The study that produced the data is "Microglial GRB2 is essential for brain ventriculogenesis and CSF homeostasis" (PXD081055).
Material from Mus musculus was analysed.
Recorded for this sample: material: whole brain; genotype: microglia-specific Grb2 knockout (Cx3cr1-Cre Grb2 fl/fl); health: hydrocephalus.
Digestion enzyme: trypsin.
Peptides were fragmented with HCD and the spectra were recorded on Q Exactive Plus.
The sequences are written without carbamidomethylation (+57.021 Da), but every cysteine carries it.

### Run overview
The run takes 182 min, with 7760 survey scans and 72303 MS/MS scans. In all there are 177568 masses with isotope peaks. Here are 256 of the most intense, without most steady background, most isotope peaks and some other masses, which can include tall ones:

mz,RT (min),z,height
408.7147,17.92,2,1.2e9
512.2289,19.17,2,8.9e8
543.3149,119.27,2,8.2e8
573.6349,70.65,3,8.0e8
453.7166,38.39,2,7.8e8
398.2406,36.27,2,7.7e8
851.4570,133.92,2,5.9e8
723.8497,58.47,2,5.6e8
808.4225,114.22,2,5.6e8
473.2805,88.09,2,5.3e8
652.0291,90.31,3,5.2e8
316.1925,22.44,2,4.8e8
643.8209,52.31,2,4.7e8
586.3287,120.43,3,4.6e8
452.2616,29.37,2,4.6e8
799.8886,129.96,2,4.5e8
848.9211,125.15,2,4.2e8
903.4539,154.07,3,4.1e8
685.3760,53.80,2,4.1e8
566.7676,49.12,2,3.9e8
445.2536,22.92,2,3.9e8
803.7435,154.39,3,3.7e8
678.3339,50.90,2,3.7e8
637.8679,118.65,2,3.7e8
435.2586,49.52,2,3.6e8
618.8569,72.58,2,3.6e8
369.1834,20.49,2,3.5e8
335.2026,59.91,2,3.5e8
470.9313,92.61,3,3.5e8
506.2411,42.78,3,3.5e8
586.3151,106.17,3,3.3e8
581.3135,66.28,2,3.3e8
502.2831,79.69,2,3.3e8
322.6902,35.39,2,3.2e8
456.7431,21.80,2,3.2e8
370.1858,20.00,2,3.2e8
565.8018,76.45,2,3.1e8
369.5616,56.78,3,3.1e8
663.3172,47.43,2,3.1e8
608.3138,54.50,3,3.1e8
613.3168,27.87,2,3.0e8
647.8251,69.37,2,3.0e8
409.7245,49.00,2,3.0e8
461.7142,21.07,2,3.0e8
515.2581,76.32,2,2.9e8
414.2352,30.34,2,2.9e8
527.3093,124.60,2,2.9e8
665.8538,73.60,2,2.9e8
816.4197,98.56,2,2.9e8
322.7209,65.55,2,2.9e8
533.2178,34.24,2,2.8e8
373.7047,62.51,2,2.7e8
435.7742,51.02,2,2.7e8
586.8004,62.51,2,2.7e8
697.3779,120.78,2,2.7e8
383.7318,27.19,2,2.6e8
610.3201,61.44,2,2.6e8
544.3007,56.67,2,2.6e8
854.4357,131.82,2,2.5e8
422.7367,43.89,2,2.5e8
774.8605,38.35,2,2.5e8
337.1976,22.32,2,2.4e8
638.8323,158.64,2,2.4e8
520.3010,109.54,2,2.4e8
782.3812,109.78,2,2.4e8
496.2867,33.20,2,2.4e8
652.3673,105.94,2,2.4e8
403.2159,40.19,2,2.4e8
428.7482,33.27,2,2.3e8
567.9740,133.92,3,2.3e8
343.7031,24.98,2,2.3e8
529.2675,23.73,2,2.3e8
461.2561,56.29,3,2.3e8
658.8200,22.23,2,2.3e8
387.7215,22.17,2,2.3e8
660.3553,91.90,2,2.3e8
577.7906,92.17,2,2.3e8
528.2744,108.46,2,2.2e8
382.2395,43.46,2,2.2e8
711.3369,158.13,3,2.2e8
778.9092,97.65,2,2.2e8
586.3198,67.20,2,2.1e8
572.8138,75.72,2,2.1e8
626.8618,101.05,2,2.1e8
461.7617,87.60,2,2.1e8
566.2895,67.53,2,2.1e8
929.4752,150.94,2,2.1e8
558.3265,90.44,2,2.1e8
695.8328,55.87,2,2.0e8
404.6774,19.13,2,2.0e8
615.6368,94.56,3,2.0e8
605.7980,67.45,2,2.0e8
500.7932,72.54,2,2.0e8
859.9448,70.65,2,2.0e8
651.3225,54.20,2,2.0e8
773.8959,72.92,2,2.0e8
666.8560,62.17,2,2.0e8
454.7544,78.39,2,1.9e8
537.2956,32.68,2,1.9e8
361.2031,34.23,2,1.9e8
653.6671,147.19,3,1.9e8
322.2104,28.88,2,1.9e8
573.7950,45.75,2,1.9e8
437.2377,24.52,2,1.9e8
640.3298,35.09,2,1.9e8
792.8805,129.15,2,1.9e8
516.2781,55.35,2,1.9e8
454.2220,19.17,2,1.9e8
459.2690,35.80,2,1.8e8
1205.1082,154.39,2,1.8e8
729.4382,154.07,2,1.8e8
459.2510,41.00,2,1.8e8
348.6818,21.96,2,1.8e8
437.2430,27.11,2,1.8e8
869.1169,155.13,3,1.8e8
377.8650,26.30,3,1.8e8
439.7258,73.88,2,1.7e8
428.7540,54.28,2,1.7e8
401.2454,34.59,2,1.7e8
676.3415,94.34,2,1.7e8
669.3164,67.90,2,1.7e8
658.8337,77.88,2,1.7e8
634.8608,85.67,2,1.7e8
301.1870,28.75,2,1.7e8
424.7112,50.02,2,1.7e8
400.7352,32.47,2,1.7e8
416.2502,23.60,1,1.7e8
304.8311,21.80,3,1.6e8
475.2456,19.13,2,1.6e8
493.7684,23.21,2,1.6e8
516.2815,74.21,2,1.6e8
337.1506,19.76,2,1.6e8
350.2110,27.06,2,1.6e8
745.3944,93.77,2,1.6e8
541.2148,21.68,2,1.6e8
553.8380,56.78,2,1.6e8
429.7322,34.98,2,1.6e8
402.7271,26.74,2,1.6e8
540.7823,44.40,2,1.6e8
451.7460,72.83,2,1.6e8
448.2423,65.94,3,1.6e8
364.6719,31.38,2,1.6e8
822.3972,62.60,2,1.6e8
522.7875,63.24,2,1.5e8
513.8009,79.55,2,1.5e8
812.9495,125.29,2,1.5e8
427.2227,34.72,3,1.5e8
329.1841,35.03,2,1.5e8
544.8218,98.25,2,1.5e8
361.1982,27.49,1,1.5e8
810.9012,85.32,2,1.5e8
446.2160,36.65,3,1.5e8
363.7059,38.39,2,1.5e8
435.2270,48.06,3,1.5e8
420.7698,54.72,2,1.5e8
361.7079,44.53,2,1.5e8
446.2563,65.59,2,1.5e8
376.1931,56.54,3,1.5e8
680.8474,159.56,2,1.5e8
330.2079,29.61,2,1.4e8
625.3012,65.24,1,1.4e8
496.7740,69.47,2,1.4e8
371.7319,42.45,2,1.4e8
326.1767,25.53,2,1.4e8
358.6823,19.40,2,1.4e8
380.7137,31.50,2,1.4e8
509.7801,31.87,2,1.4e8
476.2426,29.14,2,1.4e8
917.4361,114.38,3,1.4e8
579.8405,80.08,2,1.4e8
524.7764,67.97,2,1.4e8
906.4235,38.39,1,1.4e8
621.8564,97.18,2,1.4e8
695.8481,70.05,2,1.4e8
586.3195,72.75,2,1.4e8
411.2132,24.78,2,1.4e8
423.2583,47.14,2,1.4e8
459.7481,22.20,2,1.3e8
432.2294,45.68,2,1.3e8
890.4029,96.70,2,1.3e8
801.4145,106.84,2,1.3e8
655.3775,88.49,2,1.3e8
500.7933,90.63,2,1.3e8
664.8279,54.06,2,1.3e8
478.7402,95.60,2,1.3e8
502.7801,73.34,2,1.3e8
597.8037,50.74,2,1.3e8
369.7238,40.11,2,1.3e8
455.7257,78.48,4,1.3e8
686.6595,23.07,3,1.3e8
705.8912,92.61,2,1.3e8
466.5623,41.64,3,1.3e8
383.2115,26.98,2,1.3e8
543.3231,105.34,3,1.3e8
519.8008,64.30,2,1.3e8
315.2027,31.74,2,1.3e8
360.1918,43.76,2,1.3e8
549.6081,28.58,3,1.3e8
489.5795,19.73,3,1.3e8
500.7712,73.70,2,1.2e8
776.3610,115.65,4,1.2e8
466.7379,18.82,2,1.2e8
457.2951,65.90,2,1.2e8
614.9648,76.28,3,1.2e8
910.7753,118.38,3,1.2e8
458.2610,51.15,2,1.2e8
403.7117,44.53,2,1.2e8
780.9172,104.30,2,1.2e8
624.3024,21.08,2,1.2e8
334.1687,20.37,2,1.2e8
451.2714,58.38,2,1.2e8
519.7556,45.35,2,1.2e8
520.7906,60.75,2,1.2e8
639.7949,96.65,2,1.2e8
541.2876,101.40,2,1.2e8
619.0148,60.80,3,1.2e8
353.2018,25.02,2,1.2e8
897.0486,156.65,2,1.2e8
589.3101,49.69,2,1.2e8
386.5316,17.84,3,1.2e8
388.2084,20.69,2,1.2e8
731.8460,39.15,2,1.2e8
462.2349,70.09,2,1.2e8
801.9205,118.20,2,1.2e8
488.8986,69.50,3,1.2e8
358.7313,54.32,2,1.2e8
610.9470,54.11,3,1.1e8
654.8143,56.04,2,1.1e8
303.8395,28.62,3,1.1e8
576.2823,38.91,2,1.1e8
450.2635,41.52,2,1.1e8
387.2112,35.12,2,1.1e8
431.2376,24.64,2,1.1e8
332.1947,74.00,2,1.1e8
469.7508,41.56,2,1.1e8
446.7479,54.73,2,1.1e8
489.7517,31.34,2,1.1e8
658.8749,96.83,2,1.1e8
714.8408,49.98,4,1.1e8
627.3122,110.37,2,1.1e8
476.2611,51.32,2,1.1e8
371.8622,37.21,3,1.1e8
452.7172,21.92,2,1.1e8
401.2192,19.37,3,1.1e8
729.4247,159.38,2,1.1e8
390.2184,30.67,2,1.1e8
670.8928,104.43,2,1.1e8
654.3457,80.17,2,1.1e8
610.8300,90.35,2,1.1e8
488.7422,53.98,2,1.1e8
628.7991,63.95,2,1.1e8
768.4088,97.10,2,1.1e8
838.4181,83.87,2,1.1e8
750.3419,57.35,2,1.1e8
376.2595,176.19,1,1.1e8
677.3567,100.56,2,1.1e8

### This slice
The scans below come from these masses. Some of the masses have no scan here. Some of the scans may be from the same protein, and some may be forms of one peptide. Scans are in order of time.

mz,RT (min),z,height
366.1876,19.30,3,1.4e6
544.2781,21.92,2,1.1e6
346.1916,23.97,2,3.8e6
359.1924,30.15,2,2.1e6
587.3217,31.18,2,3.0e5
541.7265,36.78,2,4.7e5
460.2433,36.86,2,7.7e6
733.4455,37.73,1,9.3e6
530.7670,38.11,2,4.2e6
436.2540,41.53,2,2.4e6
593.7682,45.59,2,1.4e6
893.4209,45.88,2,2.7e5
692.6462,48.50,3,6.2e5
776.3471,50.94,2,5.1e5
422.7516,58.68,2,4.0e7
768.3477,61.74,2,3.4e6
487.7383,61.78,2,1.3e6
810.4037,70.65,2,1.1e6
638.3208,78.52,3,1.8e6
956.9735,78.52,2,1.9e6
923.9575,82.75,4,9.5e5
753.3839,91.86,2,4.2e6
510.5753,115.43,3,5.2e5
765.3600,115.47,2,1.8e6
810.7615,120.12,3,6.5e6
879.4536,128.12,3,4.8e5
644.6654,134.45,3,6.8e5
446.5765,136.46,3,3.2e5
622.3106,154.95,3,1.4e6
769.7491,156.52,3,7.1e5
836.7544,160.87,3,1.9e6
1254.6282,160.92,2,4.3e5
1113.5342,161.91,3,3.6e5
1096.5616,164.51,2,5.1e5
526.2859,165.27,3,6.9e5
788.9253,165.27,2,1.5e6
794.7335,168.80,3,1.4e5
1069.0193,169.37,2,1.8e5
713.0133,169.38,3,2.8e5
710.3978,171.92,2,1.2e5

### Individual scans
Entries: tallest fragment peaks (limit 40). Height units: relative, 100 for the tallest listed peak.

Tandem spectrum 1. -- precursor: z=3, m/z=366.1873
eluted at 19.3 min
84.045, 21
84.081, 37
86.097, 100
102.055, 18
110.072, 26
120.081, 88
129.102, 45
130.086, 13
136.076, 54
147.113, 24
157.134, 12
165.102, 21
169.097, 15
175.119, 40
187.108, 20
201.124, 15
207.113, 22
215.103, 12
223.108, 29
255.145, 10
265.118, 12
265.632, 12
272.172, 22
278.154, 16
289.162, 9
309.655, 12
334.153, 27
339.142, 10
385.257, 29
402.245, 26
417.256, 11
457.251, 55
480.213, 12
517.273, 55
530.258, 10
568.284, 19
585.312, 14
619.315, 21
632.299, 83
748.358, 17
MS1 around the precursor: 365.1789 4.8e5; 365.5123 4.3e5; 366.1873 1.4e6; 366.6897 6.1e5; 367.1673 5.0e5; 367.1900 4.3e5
Suggested sequence: QNPATQNAPR (90%)
Fragment annotation: Imm-Q-NH3 84.045, y1 175.119, y2-NH3 255.145, y2 272.172, y4 457.251, y5-NH3 568.284, y5 585.312

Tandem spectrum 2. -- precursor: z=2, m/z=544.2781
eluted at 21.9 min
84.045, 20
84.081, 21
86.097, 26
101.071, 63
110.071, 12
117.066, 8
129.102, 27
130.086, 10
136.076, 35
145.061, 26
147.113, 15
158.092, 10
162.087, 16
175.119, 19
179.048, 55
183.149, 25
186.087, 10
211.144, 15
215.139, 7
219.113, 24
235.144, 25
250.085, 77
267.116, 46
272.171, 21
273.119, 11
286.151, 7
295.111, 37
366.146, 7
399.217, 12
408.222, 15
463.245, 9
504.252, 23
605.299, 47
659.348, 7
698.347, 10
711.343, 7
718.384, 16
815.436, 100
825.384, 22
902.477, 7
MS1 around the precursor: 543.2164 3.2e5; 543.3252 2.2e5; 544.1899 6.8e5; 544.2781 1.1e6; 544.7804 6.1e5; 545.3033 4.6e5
Suggested sequence: SGQPLTGTNGR (99%)
From: Myotubularin-related protein 9 (Mtmr9, Q9Z2D0)
Fragment annotation: Imm-Q-NH3 84.045, Imm-L/I 86.097, Imm-Q 101.071, a2 117.066, b2 145.061, y1-NH3 158.092, y1 175.119, b3 273.119, y8-H2O++ 399.217, y8++ 408.222, y9-H2O++ 463.245, y5 504.252, y6 605.299, y7 718.384, y8 815.436

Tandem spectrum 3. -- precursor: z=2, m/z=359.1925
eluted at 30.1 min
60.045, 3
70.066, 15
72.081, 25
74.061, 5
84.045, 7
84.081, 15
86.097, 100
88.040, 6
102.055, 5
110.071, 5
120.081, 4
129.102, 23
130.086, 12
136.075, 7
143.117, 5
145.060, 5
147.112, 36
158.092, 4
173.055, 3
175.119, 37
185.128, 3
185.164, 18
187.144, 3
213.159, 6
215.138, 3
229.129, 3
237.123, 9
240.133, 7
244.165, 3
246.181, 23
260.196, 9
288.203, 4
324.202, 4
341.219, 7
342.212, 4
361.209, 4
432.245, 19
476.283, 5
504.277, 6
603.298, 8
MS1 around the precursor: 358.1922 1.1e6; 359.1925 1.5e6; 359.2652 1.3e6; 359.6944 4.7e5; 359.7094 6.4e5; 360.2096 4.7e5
Suggested sequence: DGIADVK (99%)
From: Protein SGT1 homolog (Sugt1, Q9CX34)
Fragment annotation: Imm-V 72.081, Imm-K-NH3 84.081, Imm-L/I 86.097, a1 88.040, y1-H2O 129.102, y1-NH3 130.086, a2 145.060, y1 147.112, b2 173.055, int IA 185.128, y2 246.181, y3 361.209, y4 432.245

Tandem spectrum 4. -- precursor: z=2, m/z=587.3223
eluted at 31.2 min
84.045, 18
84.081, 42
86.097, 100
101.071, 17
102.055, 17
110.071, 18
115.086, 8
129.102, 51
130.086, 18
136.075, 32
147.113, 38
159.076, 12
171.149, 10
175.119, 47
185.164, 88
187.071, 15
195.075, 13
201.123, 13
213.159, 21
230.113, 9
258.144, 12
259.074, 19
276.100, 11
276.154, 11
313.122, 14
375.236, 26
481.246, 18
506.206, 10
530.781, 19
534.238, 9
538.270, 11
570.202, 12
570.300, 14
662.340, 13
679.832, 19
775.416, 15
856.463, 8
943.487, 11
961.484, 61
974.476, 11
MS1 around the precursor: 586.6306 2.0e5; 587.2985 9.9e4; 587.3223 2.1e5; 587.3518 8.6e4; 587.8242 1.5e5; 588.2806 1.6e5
Suggested sequence: LVGEIKEEEK (99%)
From: Protein SGT1 homolog (Sugt1, Q9CX34)
Fragment annotation: Imm-E-H2O 84.045, Imm-K-NH3 84.081, Imm-L/I 86.097, Imm-E 102.055, y1-H2O 129.102, y1-NH3 130.086, y1 147.113, int GE-CO 159.076, a2 185.164, int GE 187.071, b2 213.159, y2-H2O 258.144, y2 276.154, y8++ 481.246, y9++ 530.781, y4 534.238, y5 662.340, y6 775.416, y8-H2O 943.487, y8 961.484

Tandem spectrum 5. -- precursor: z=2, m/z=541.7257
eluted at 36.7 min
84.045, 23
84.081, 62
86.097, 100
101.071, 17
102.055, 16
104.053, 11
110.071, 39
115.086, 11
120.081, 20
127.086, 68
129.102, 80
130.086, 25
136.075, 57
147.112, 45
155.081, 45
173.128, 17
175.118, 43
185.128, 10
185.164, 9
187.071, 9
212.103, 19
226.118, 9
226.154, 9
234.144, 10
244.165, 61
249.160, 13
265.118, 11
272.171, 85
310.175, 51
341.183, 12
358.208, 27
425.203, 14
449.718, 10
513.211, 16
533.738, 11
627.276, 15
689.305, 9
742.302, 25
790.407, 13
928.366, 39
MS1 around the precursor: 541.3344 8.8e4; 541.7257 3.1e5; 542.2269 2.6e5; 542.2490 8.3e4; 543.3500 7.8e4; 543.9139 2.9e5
Suggested sequence: GPGEDAMDYK (99%)
From: RAC-beta serine/threonine-protein kinase (Akt2, Q60823)
Fragment annotation: Imm-E-H2O 84.045, Imm-K-NH3 84.081, Imm-E 102.055, Imm-M 104.053, a2 127.086, y1-H2O 129.102, y1-NH3 130.086, Imm-Y 136.075, y1 147.112, b2 155.081, b3 212.103, y2 310.175, y3 425.203, y9++ 513.211, y5 627.276, y6 742.302, y8 928.366

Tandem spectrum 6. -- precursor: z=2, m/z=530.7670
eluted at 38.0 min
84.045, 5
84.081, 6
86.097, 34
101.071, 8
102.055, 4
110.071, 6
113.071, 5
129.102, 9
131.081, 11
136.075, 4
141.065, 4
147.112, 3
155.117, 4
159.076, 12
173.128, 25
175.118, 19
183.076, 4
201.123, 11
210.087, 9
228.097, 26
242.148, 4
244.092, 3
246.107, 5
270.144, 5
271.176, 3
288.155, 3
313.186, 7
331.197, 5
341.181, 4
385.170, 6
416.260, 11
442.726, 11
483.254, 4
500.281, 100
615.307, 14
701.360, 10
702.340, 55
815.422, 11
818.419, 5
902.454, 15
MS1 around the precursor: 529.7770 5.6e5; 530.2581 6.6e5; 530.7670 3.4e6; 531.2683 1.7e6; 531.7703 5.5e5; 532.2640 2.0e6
Suggested sequence: ASSLSDPVER (99%)
From: Oxysterol-binding protein-related protein 1 (Osbpl1a, Q91XL9)
Fragment annotation: Imm-E-H2O 84.045, Imm-L/I 86.097, Imm-E 102.055, a2 131.081, b2-H2O 141.065, b2 159.076, int SL-CO 173.128, y1 175.118, int SL 201.123, b3-H2O 228.097, b3 246.107, int SSL-H2O 270.144, int SSL 288.155, b4-H2O 341.181, y8-H2O++ 442.726, y4-NH3 483.254, y4 500.281, y5 615.307, y6 702.340, y7 815.422, y8 902.454

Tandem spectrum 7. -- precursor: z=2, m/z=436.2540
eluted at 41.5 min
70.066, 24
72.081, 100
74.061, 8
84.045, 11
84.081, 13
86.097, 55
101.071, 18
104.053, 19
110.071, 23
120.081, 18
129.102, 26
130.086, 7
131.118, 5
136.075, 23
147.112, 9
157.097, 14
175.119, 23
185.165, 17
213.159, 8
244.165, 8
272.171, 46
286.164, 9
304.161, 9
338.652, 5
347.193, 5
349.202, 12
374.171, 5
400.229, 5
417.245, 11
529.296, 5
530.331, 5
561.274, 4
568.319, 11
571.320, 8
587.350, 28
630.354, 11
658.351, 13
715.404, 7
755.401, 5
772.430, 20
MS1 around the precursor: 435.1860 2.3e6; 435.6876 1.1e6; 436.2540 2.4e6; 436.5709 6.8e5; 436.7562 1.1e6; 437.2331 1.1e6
Suggested sequence: VGQGLIER (99%)
From: Trafficking protein particle complex subunit 6B (Trappc6b, Q9D289)
Fragment annotation: Imm-V 72.081, Imm-E-H2O 84.045, Imm-L/I 86.097, Imm-Q 101.071, a2 129.102, b2 157.097, y1 175.119, y2 304.161, y6-H2O++ 349.202, y3 417.245, y4 530.331, y5 587.350, y6 715.404, y7-NH3 755.401, y7 772.430

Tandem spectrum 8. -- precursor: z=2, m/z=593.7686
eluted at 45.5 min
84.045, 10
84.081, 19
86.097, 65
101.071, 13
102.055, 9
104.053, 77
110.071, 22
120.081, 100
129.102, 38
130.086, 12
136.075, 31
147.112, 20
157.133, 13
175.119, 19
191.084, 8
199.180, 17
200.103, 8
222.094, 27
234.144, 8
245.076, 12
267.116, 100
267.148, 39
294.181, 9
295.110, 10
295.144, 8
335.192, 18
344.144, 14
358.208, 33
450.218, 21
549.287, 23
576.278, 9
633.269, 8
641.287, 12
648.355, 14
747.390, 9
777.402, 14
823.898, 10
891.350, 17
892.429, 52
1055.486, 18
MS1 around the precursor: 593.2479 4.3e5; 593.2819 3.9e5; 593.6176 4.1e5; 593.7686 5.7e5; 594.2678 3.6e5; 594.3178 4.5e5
Suggested sequence: MYDEVVDTSK (99%)
From: Acetoacetyl-CoA synthetase (Aacs, Q9D2R0)
Fragment annotation: Imm-E-H2O 84.045, Imm-K-NH3 84.081, Imm-E 102.055, Imm-M 104.053, y1-H2O 129.102, y1-NH3 130.086, Imm-Y 136.075, y1 147.112, y2 234.144, int DE 245.076, a2 267.116, b2 295.110, y3 335.192, int DEV 344.144, y4 450.218, y5 549.287, y6 648.355, y7 777.402, y8 892.429, y9 1055.486

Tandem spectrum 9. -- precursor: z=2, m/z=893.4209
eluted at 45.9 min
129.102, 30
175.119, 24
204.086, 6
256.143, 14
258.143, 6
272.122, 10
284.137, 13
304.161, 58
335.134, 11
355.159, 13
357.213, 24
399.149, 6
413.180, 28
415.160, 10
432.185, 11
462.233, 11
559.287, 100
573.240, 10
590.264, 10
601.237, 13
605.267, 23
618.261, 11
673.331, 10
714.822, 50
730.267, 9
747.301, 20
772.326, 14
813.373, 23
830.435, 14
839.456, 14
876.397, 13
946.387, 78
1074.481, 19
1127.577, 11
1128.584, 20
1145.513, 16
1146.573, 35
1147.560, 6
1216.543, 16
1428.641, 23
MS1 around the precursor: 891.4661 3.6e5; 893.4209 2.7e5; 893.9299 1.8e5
Suggested sequence: no reliable match
Seems to contain ions of: IKDPDAAKPEDWDER/2 at m/z 892.93, with y1 175.119, y2 304.161, b3 357.213, y4 605.267, b8 839.456, y7 946.387, y8 1074.481, y12 1428.641

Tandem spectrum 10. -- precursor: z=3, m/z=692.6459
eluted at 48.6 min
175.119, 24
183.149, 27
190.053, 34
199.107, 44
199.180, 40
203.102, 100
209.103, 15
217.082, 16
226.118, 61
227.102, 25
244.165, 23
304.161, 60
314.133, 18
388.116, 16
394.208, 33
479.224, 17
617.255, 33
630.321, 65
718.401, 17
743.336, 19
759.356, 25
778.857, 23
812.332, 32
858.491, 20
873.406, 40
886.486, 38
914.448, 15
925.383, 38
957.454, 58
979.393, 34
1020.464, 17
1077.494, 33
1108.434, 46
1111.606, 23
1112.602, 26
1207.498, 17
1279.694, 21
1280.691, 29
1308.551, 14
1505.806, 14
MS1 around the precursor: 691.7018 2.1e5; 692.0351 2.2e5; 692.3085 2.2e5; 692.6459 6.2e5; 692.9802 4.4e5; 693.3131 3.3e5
Suggested sequence: LLPEGEETVESDDDKDER (90%)
From: UPF0690 protein C1orf52 homolog (Q9CWU4)
Fragment annotation: y1 175.119, a2 199.180, y2 304.161, y16+++ 617.255, y14++ 812.332, y16++ 925.383, y8 979.393, y9 1108.434, y10 1207.498, y11 1308.551
Another precursor seems to contribute: SGYGFNEPEQTR/2 at m/z 692.81, with y5 630.321, y6 759.356, y7 873.406, y8 1020.464, y9 1077.494

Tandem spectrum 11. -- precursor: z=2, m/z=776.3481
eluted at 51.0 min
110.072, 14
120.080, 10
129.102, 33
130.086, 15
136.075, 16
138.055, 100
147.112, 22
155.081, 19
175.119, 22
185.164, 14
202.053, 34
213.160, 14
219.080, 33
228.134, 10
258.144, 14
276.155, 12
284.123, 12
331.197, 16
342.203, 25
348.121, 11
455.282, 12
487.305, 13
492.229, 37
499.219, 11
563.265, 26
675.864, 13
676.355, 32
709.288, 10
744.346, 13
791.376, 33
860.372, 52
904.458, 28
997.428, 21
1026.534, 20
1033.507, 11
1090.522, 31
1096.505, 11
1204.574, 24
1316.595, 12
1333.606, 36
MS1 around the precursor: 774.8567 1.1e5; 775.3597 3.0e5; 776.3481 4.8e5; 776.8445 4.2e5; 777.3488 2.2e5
Suggested sequence: AM(+15.99)ENGEIDLASEEK (99%)
From: Oxysterol-binding protein-related protein 1 (Osbpl1a, Q91XL9)
Fragment annotation: y1-H2O 129.102, y1-NH3 130.086, y1 147.112, b2-CH4SO 155.081, b2 219.080, y2-H2O 258.144, y2 276.155, b3-CH4SO 284.123, int IDL 342.203, b3 348.121, y4 492.229, y5 563.265, y6 676.355, p-CH4SO++ 744.346, y7 791.376, y8 904.458, y9 1033.507, y10 1090.522, y11 1204.574, y12-NH3 1316.595, y12 1333.606

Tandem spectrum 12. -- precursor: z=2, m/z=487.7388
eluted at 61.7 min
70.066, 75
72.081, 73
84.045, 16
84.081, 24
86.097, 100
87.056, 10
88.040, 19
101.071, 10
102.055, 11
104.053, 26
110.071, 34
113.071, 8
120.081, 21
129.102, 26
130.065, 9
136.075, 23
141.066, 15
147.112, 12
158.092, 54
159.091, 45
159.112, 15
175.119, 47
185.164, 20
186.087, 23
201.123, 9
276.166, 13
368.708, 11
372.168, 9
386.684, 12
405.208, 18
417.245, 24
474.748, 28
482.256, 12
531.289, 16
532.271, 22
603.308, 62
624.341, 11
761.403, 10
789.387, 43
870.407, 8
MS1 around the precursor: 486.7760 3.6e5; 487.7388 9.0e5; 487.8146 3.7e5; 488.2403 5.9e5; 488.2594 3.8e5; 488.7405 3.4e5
Suggested sequence: NAWADIER (99%)
From: Sorting nexin-4 (Snx4, Q91YJ2)
Fragment annotation: Imm-E-H2O 84.045, Imm-L/I 86.097, a1 87.056, Imm-D 88.040, Imm-E 102.055, a2 158.092, Imm-W 159.091, y1 175.119, b2 186.087, b3 372.168, y6-NH3++ 386.684, y3 417.245, y4 532.271, y5 603.308, y6 789.387

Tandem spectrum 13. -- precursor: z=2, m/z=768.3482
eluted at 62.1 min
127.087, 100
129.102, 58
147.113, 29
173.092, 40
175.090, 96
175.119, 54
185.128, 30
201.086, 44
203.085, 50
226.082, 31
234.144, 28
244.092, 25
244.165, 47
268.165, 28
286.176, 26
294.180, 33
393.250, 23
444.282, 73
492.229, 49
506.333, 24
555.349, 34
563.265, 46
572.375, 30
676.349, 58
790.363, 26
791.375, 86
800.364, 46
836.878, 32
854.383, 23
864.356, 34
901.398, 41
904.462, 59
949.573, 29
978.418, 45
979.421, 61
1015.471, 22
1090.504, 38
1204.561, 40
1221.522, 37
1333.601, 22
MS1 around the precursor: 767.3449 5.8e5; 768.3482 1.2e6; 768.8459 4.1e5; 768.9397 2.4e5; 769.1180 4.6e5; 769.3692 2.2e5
Relative to scan 11, the neutral mass is about 16.00 Da lighter. Shared peaks include scan 11's y1, y4, y5, y6, y7, y8, y11 and y12. Moved by the same mass: that scan's b2 to 203.085.
Suggested sequence: AMENGEIDLASEEK (99%)
From: Oxysterol-binding protein-related protein 1 (Osbpl1a, Q91XL9)
Fragment annotation: y1-H2O 129.102, y1 147.113, a2 175.090, b2 203.085, y4 492.229, y5 563.265, y6 676.349, y7 791.375, y8 904.462, y11 1204.561, y12 1333.601

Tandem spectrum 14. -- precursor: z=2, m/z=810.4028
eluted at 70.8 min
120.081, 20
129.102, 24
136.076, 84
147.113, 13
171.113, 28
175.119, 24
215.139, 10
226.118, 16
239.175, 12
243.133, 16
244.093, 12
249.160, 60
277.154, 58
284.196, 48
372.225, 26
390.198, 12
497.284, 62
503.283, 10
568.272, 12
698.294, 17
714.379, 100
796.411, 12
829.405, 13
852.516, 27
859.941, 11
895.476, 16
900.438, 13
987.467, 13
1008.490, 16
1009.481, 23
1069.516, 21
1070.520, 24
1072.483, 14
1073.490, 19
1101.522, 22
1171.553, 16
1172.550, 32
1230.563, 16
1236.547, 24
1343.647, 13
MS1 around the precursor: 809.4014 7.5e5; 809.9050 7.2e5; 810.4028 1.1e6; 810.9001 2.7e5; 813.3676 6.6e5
Suggested sequence: YLLENSADPNIQDK (99%)
From: Ankyrin repeat domain-containing protein 34B (Ankrd34b, Q3UUF8)
Fragment annotation: y1-H2O 129.102, Imm-Y 136.076, y1 147.113, int LE-CO 215.139, int LE 243.133, int EN 244.093, a2 249.160, b2 277.154, b3-H2O 372.225, y3 390.198, y4 503.283, int PNIQD 568.272, y6 714.379, y7 829.405, y8 900.438, y9 987.467, y10 1101.522, y11 1230.563, y12 1343.647

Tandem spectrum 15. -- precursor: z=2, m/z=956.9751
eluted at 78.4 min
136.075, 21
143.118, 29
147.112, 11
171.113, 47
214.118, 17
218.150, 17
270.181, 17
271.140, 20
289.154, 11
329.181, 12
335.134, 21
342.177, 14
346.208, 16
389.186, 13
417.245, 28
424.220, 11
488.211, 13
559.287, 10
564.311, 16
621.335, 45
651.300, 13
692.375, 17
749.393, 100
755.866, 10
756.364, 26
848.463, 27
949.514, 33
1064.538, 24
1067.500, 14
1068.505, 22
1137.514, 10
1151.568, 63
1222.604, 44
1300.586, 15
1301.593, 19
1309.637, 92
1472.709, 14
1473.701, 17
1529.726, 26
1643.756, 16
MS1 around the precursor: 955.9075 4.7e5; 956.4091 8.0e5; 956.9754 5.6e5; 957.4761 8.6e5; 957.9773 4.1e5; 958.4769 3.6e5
Suggested sequence: AVVNGYSASDTVGAGFAQAK (99%)
From: Heat shock 70 kDa protein 12A (Hspa12a, Q8K0U4)
Fragment annotation: Imm-Y 136.075, a2 143.118, y1 147.112, b2 171.113, int VN 214.118, y2 218.150, b3 270.181, int VNG 271.140, y3-NH3 329.181, int NGY 335.134, y3 346.208, y4 417.245, b5-NH3 424.220, y5 564.311, y6 621.335, y7 692.375, y8 749.393, y16-H2O++ 756.364, y9 848.463, y10 949.514, y11 1064.538, y12 1151.568, y13 1222.604, y14 1309.637, y15 1472.709, y15 M+1 1473.701, y16 1529.726, y17 1643.756

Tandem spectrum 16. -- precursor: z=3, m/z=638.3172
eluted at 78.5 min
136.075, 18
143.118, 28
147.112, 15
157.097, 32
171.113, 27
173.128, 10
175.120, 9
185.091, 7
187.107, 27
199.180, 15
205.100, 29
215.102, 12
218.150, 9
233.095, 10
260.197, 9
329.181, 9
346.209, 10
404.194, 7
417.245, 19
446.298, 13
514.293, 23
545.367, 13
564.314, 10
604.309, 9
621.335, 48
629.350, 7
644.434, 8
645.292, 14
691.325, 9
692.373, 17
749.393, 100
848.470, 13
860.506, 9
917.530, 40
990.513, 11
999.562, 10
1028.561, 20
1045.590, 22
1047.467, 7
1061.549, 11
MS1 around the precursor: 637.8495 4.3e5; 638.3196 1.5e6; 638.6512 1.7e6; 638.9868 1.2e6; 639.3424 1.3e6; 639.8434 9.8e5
Same neutral mass as scan 15, in a different charge state and at about the same time. The peaks in common include scan 15's y2, y3, y4, y5, y6, y7, y8 and y9.
Suggested sequence: AVVNGYSASDTVGAGFAQAK (99%)
From: Heat shock 70 kDa protein 12A (Hspa12a, Q8K0U4)
Fragment annotation: Imm-Y 136.075, a2 143.118, y1 147.112, int VG 157.097, b2 171.113, y2 218.150, y3-NH3 329.181, y3 346.209, int GFAQ 404.194, y4 417.245, y5 564.314, b6 604.309, y6 621.335, y7 692.373, y8 749.393, y9 848.470, b11-H2O 1047.467

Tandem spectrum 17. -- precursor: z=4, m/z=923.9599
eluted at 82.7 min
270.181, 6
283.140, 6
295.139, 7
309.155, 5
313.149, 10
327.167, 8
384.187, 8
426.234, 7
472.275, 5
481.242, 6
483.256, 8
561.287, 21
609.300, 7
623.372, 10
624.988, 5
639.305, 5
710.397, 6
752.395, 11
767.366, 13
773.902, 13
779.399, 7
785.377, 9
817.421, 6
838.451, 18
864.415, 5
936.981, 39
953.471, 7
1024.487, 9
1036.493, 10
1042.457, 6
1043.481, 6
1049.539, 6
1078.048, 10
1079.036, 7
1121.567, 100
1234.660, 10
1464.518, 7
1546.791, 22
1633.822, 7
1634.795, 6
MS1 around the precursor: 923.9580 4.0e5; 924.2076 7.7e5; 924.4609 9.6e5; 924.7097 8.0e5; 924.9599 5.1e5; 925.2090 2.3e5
Suggested sequence: GSPGSIQGTPCPGTQLGPQPAASPSQLPADQSPHTLR (90%)
From: Rho GTPase-activating protein 44 (Arhgap44, Q5SSM3)
Fragment annotation: int GPQ 283.140, int PSQ-H2O 295.139, int PSQ 313.149, int PAAS 327.167, int QGTP 384.187, int PSQL 426.234, b6-H2O 481.242, int PGSIQ 483.256, y10++ 561.287, b7-H2O 609.300, y18+++ 624.988, y6 710.397, b9-H2O 767.366, y14++ 773.902, b9 785.377, y15++ 817.421, y7 838.451, b10-H2O 864.415, y18++ 936.981, y8 953.471, b11 1042.457, y20++ 1049.539, y21++ 1078.048, y10 1121.567, y11 1234.660, y14 1546.791, y15 1633.822

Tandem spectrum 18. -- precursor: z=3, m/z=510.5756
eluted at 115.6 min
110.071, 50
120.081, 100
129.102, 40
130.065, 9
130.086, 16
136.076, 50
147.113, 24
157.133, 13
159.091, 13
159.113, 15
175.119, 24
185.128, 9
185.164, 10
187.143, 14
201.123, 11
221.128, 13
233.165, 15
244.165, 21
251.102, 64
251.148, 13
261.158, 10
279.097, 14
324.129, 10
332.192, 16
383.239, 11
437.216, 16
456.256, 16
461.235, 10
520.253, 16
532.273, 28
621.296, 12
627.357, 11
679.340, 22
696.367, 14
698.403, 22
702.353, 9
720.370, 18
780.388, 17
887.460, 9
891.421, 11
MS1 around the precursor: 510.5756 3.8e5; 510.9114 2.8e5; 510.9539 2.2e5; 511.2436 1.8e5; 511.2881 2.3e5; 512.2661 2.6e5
Suggested sequence: DYASALETFAEGQK (99%)
From: Protein SGT1 homolog (Sugt1, Q9CX34)
Fragment annotation: Imm-F 120.081, y1-H2O 129.102, y1-NH3 130.086, Imm-Y 136.076, y1 147.113, int AL-CO 157.133, int AL 185.128, a2 251.102, b2 279.097, y3 332.192, y4 461.235, y5 532.273, y6 679.340, y7 780.388, y8-H2O 891.421

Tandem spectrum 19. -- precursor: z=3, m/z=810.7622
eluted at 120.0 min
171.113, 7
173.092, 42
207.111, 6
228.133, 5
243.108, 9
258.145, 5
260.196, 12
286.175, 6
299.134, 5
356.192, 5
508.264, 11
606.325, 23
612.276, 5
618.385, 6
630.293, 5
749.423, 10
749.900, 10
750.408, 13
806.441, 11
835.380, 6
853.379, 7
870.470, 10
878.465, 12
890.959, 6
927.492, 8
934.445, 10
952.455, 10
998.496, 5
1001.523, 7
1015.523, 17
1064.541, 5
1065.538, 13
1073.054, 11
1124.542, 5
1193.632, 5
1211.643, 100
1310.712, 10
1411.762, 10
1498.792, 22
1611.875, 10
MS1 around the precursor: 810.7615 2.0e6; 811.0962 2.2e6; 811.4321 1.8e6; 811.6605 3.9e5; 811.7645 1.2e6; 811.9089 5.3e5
Suggested sequence: TAIGSFNGALSTVPVHEMGTTVIK (99%)
From: Acetyl-CoA acetyltransferase, cytosolic (Acat2, Q8CAY6)
Fragment annotation: int IG 171.113, b2 173.092, int NGA 243.108, int IGS 258.145, y2 260.196, b3 286.175, int NGAL 356.192, y9++ 508.264, y11++ 606.325, y6 618.385, y7 749.423, y14++ 749.900, y14++ M+1 750.408, y15++ 806.441, y17++ 870.470, y8 878.465, y18++ 927.492, y9-NH3 998.496, y9 1015.523, y21-NH3++ 1064.541, y21++ 1073.054, y11-H2O 1193.632, y11 1211.643, y12 1310.712, y13 1411.762, y14 1498.792, y15 1611.875

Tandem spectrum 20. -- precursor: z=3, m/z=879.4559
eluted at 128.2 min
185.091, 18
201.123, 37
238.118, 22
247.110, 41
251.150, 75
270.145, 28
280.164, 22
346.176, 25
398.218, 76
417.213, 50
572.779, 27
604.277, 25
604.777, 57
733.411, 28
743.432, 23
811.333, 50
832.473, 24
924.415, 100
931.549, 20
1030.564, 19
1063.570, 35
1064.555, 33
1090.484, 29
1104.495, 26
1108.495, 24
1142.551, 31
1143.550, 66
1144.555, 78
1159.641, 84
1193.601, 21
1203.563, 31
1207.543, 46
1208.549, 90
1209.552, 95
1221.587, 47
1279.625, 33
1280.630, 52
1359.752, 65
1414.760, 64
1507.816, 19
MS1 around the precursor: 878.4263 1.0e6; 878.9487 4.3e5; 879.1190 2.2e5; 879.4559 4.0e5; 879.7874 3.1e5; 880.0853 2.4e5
Suggested sequence: HSGN(+0.98)QTGQLPSLPSAPMVVGDSTILK as its M+1 isotope (60%); else HSGNQ(+0.98)TGQLPSLPSAPMVVGDSTILK as its M+1 isotope (15%); else HSGNQTGQ(+0.98)LPSLPSAPMVVGDSTILK as its M+1 isotope (15%)
From: Peptide-N(4)-(N-acetyl-beta-glucosaminyl)asparagine amidase (Ngly1, Q9JI78)
Fragment annotation, assuming the first: y7 733.411, b8 811.333, y8 832.473, b9 924.415, y9 931.549, b11-H2O 1090.484, b11 1108.495, y11 1159.641, b12-H2O 1203.563, b12 1221.587, y14 1414.760

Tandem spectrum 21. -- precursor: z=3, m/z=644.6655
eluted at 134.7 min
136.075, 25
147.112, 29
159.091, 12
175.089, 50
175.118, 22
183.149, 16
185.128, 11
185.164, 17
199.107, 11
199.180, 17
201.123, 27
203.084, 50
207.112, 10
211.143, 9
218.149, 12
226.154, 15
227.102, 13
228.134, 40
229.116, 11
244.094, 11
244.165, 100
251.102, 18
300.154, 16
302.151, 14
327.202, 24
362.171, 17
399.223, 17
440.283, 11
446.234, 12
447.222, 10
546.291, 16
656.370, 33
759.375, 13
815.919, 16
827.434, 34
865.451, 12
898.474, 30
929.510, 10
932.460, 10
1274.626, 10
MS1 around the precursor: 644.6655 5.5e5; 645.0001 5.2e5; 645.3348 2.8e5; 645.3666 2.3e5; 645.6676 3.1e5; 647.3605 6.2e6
Suggested sequence: AMVLNEVDKEMESVIPK (90%)
From: Oxysterol-binding protein-related protein 1 (Osbpl1a, Q91XL9)
Fragment annotation: y1 147.112, a2 175.089, b2 203.084, y2-H2O 226.154, y2 244.165, b3 302.151, int VLN 327.202, y13++ 759.375, y14++ 815.919, y15++ 865.451

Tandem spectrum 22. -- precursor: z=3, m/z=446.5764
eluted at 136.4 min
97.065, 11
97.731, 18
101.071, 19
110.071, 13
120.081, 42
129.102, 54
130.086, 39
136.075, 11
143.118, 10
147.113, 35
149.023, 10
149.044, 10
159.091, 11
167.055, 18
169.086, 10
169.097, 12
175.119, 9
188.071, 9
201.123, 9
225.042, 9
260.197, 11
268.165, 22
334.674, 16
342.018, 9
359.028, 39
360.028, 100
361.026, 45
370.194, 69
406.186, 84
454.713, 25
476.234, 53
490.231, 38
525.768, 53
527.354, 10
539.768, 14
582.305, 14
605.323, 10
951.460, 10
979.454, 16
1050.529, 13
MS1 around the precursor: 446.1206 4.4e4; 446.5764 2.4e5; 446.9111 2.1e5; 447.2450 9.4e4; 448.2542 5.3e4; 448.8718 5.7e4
Suggested sequence: GAVLFGLDPAVIK, carrying a calcium ion in place of two protons (+37.947 Da) at an undetermined site (40%)
From: Heat shock 70 kDa protein 12A (Hspa12a, Q8K0U4), if the peptide is right
Fragment annotation: a2 101.071, Imm-F 120.081, y1-H2O 129.102, y1-NH3 130.086, y1 147.113, y2 260.197, y5 527.354, a10 951.460, b10 979.454

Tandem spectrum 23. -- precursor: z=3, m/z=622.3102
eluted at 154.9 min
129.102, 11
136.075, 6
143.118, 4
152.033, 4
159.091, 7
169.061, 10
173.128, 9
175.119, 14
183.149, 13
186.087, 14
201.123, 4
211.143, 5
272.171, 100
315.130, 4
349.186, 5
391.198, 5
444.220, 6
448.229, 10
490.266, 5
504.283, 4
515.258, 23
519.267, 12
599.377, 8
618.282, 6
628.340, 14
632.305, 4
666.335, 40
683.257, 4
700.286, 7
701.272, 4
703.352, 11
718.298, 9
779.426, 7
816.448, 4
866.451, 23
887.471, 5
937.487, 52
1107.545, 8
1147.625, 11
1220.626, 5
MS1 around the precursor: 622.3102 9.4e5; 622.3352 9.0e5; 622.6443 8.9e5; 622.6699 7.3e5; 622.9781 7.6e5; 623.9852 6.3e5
Suggested sequence: GQETSTNPIASIFAWSR (99%)
From: Isocitrate dehydrogenase [NADP] cytoplasmic (Idh1, O88844)
Fragment annotation: Imm-W 159.091, b2-NH3 169.061, int SI-CO 173.128, y1 175.119, int PI-CO 183.149, b2 186.087, int SI 201.123, int PI 211.143, b3 315.130, y3 448.229, y4 519.267, y5 666.335, b7-H2O 700.286, b7-NH3 701.272, b7 718.298, y6 779.426, y7 866.451, y8 937.487, y10 1147.625

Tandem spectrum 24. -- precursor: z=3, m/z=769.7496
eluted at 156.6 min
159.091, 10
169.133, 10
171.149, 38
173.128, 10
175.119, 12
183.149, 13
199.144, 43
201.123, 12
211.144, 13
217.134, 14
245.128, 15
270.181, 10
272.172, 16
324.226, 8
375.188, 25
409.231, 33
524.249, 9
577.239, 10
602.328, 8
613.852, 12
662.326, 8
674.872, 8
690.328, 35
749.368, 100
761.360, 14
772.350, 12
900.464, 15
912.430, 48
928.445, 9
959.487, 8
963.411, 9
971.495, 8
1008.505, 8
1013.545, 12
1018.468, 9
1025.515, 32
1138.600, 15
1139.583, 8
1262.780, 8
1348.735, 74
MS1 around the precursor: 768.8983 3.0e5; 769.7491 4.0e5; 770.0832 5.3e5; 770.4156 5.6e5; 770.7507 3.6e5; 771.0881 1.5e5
Suggested sequence: VVAPFMSNIPLLLYPQDHPR (99%)
From: Prosaposin (Psap, Q61207)
Fragment annotation: a2 171.149, y1 175.119, int IP-CO 183.149, b2 199.144, int IP 211.144, int PF-CO 217.134, int PF 245.128, b3 270.181, y2 272.172, int IPL 324.226, y6++ 375.188, y3 409.231, int PFMSN 577.239, y11++ 674.872, int PFMSNI 690.328, y6 749.368, y7 912.430, y8 1025.515, y9 1138.600, y11 1348.735

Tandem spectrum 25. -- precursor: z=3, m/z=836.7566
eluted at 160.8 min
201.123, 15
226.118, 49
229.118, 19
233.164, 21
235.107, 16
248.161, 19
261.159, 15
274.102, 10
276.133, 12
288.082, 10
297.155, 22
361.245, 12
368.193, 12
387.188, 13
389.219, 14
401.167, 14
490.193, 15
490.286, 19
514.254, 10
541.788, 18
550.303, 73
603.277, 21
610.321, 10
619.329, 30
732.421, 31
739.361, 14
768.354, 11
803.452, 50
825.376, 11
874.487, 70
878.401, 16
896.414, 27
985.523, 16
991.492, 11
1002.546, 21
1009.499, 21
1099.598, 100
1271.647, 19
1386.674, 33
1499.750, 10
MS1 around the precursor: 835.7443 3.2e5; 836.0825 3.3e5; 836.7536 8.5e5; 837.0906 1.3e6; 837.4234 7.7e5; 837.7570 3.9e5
Suggested sequence: LFQSFSDALIDGDPQAALEELTK (99%)
From: Protein SGT1 homolog (Sugt1, Q9CX34)
Fragment annotation: int ID-CO 201.123, int PQ 226.118, int ID 229.118, a2 233.164, int SF 235.107, y2 248.161, b2 261.159, int SDA 274.102, int FQ 276.133, int DGD 288.082, int PQA 297.155, y3 361.245, int PQAA 368.193, int SDAL 387.188, b3 389.219, int IDGD 401.167, y4 490.286, y10-NH3++ 541.788, y10++ 550.303, int PQAALE 610.321, y5 619.329, y7 803.452, b7 825.376, y8 874.487, b8-H2O 878.401, b8 896.414, y9-NH3 985.523, b9-H2O 991.492, y9 1002.546, b9 1009.499, y10 1099.598, y12 1271.647, y13 1386.674, y14 1499.750

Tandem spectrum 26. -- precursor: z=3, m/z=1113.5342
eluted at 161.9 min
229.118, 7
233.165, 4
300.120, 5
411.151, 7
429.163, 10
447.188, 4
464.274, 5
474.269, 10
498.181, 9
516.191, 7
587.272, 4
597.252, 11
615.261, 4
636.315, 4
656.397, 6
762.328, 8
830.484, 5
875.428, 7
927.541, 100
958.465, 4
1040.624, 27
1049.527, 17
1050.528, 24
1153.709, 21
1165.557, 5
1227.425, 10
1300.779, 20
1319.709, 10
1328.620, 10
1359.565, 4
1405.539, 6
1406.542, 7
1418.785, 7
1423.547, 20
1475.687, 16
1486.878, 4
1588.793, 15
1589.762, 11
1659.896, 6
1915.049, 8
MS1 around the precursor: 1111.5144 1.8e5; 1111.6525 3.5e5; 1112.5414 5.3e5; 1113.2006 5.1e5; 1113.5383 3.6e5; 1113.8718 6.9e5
Suggested sequence: QTSSSEESDEM(+15.99)PVPDSESVFIIPGSVLLWR as its M+1 isotope (90%)
From: Oxysterol-binding protein-related protein 1 (Osbpl1a, Q91XL9)
Fragment annotation: b3-NH3 300.120, int PDSE 429.163, y8++ 464.274, int PDSES 516.191, int PDSESV 615.261, y7 830.484, y8 927.541, y9 1040.624, y10 1153.709, b11 1227.425, y11 1300.779, b13-H2O 1405.539, b13-H2O M+1 1406.542, b13 1423.547, y13 1486.878

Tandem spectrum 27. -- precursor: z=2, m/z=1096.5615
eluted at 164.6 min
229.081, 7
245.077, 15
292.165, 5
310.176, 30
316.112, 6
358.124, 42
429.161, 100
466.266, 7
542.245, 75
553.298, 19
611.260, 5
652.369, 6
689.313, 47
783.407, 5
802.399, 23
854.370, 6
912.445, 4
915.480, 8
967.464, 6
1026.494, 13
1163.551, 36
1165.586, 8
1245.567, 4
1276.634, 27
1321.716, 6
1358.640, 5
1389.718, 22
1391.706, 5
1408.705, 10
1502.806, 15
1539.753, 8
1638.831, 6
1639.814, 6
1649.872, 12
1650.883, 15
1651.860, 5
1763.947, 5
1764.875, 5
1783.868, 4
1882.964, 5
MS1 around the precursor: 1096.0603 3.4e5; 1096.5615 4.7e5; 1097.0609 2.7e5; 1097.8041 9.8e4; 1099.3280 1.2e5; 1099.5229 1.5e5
Suggested sequence: unassigned

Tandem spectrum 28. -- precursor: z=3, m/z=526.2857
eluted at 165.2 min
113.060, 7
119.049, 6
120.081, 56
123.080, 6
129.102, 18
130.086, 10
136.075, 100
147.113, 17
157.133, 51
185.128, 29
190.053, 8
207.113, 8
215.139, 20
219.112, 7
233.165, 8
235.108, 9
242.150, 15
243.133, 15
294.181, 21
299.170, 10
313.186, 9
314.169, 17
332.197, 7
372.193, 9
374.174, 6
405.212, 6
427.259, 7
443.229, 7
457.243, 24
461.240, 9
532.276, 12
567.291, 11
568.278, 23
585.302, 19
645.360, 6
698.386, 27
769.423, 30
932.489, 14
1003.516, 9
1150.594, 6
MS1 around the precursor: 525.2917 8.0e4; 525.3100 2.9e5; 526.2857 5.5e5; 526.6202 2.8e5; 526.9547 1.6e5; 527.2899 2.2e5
Suggested sequence: ALEIFAYALQYFK (99%)
From: Heat shock 70 kDa protein 12A (Hspa12a, Q8K0U4)
Fragment annotation: Imm-F 120.081, y1-H2O 129.102, y1-NH3 130.086, Imm-Y 136.075, y1 147.113, a2 157.133, b2 185.128, int AY-CO 207.113, int LE-CO 215.139, int FA 219.112, int AY 235.108, int LQ 242.150, int LE 243.133, y2 294.181, int ALQ 313.186, b3 314.169, int IFA 332.197, int LQY 405.212, b4 427.259, y3 457.243, int EIFA 461.240, y9-NH3++ 567.291, y4-NH3 568.278, y4 585.302, b6 645.360, y5 698.386, y6 769.423, y7 932.489, y8 1003.516, y9 1150.594

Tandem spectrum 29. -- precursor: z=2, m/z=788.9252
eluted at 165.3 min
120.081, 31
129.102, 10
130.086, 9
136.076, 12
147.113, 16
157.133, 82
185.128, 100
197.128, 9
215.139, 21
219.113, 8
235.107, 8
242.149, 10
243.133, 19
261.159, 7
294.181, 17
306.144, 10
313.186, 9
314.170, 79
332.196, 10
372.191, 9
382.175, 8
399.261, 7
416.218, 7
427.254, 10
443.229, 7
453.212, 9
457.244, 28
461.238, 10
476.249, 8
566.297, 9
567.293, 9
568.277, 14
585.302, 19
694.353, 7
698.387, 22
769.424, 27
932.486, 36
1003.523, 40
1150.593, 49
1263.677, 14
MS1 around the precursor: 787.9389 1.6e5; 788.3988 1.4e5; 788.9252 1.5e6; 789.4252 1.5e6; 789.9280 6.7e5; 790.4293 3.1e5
The same neutral mass as scan 28, in a different charge state and at about the same time. The peaks in common include that scan's y2, y3, y4, y5, y6, y7, y8 and y9.
Suggested sequence: ALEIFAYALQYFK (99%)
From: Heat shock 70 kDa protein 12A (Hspa12a, Q8K0U4)
Fragment annotation: Imm-F 120.081, y1-H2O 129.102, y1-NH3 130.086, Imm-Y 136.076, y1 147.113, a2 157.133, b2 185.128, int LE-CO 215.139, int FA 219.113, int AY 235.107, int LQ 242.149, int LE 243.133, int IF 261.159, y2 294.181, int AYA 306.144, int ALQ 313.186, b3 314.170, int IFA 332.196, int FAY 382.175, a4 399.261, b4 427.254, int FAYA 453.212, y3 457.244, int EIFA 461.238, int YALQ 476.249, y4-H2O 567.293, y4-NH3 568.277, y4 585.302, y5 698.387, y6 769.424, y7 932.486, y8 1003.523, y9 1150.593, y10 1263.677

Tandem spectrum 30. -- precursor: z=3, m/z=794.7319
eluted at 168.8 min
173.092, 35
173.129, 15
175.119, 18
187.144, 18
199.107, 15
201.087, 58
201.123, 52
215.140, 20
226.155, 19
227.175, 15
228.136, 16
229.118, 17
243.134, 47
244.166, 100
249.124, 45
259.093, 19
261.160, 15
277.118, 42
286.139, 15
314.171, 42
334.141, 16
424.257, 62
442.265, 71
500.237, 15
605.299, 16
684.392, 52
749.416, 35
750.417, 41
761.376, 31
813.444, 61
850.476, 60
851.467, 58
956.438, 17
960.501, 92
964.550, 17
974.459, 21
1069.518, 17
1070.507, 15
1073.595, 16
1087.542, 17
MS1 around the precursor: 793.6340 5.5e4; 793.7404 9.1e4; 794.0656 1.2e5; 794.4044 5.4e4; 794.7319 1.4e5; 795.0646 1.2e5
Suggested sequence: AELLDAFSEGFELFEELPTPK (90%)
From: EEF1A lysine methyltransferase 2 (Eef1akmt2, Q9D853)
Fragment annotation: a2 173.092, int PT 199.107, b2 201.087, int LD-CO 201.123, int EL-CO 215.140, y2-H2O 226.155, int LL 227.175, int LD 229.118, int EL 243.134, y2 244.166, int FE-CO 249.124, int EE 259.093, int LF 261.160, int FE 277.118, b3 314.171, int DAF 334.141, y4-H2O 424.257, y4 442.265, y6 684.392, y8 960.501, y9 1073.595

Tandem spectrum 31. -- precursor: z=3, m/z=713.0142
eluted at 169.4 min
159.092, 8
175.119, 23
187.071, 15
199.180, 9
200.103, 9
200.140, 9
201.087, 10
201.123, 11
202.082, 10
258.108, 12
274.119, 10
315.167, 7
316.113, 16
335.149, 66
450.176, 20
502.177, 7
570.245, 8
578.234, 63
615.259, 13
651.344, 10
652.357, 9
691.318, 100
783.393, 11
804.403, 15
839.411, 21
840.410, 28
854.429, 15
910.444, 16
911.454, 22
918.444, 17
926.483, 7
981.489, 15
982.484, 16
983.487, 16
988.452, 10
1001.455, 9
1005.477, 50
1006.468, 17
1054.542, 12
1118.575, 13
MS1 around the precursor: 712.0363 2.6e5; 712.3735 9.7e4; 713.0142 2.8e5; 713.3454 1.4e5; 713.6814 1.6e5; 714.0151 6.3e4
Suggested sequence: ADAEDLLGSFLSNILQDCR (99%)
From: MMS19 nucleotide excision repair protein homolog (Mms19, Q9D071)
Fragment annotation: y1 175.119, b2 187.071, int AE 201.087, int LS 201.123, int SN 202.082, b3 258.108, int LSN 315.167, int DAE 316.113, y2 335.149, y3 450.176, b5 502.177, y4 578.234, b6 615.259, y5 691.318, y6 804.403, y7 918.444, y8-NH3 988.452, b10-H2O 1001.455, y8 1005.477

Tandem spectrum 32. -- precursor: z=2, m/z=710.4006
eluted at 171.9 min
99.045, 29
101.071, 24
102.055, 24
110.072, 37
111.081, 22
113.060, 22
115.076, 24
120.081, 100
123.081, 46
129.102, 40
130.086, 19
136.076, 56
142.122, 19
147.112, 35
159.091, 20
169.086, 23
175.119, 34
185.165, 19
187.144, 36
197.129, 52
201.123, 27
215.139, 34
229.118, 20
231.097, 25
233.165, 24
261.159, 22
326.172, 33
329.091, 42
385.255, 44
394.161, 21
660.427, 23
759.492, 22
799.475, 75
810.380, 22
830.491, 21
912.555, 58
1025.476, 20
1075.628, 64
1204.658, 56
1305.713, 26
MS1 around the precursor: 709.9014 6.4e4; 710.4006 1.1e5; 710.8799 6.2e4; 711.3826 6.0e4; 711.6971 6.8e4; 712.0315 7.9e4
Suggested sequence: no reliable match

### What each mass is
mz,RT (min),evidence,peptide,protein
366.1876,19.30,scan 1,QNPATQNAPR,-
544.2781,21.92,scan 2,SGQPLTGTNGR,Mtmr9
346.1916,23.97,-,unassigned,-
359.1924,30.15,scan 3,DGIADVK,Sugt1
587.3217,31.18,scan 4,LVGEIKEEEK,Sugt1
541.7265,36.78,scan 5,GPGEDAMDYK,Akt2
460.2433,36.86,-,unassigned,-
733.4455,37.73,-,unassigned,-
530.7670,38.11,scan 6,ASSLSDPVER,Osbpl1a
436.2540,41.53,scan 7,VGQGLIER,Trappc6b
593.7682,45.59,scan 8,MYDEVVDTSK,Aacs
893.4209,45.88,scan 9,unassigned,-
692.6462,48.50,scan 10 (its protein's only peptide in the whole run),LLPEGEETVESDDDKDER,UPF0690 protein C1orf52 homolog (Q9CWU4) (rests on one peptide)
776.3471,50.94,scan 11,AM(+15.99)ENGEIDLASEEK,Osbpl1a
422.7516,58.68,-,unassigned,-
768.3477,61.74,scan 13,AMENGEIDLASEEK,Osbpl1a
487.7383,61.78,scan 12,NAWADIER,Snx4
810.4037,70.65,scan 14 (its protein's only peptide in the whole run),YLLENSADPNIQDK,Ankrd34b (rests on one peptide)
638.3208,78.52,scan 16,AVVNGYSASDTVGAGFAQAK,Hspa12a
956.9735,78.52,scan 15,AVVNGYSASDTVGAGFAQAK,Hspa12a
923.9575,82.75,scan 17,GSPGSIQGTPCPGTQLGPQPAASPSQLPADQSPHTLR,Arhgap44
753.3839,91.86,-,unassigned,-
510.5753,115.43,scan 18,DYASALETFAEGQK,Sugt1
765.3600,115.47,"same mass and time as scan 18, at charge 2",DYASALETFAEGQK,Sugt1
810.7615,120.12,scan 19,TAIGSFNGALSTVPVHEMGTTVIK,Acat2
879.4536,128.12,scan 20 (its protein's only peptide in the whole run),HSGN(+0.98)QTGQLPSLPSAPMVVGDSTILK as its M+1 isotope (uncertain),Ngly1 (rests on one peptide)
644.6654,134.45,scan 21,AMVLNEVDKEMESVIPK,Osbpl1a
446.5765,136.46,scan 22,GAVLFGLDPAVIK with a calcium ion in place of two protons (+37.947 Da); the site is not settled (only a guess),"Hspa12a, if the peptide is right"
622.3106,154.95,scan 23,GQETSTNPIASIFAWSR,Idh1
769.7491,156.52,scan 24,VVAPFMSNIPLLLYPQDHPR,Psap
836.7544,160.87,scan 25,LFQSFSDALIDGDPQAALEELTK,Sugt1
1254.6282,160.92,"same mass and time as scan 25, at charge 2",LFQSFSDALIDGDPQAALEELTK,Sugt1
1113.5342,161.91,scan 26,QTSSSEESDEM(+15.99)PVPDSESVFIIPGSVLLWR as its M+1 isotope,Osbpl1a
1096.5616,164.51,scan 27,unassigned,-
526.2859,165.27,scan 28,ALEIFAYALQYFK,Hspa12a
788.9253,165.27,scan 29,ALEIFAYALQYFK,Hspa12a
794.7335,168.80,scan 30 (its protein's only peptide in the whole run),AELLDAFSEGFELFEELPTPK,Eef1akmt2 (rests on one peptide)
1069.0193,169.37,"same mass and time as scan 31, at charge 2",ADAEDLLGSFLSNILQDCR,Mms19
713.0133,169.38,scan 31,ADAEDLLGSFLSNILQDCR,Mms19
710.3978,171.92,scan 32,unassigned,-

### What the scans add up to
- Scans 3, 4, 18 and 25: 4 peptides of Protein SGT1 homolog (Sugt1, Q9CX34). These scans cover residues 14-36, 63-69, 94-107 and 261-270 of its 336 residues.
- Scans 6, 11, 13, 21 and 26: 4 peptides of Oxysterol-binding protein-related protein 1 (Osbpl1a, Q91XL9). These scans cover residues 593-602, 806-835, 853-869 and 880-893 of its 950 residues.
- Scans 15, 16, 28 and 29: 2 peptides of Heat shock 70 kDa protein 12A (Hspa12a, Q8K0U4). These scans cover residues 165-177 and 261-280 of its 675 residues. Scan 22 may belong here too.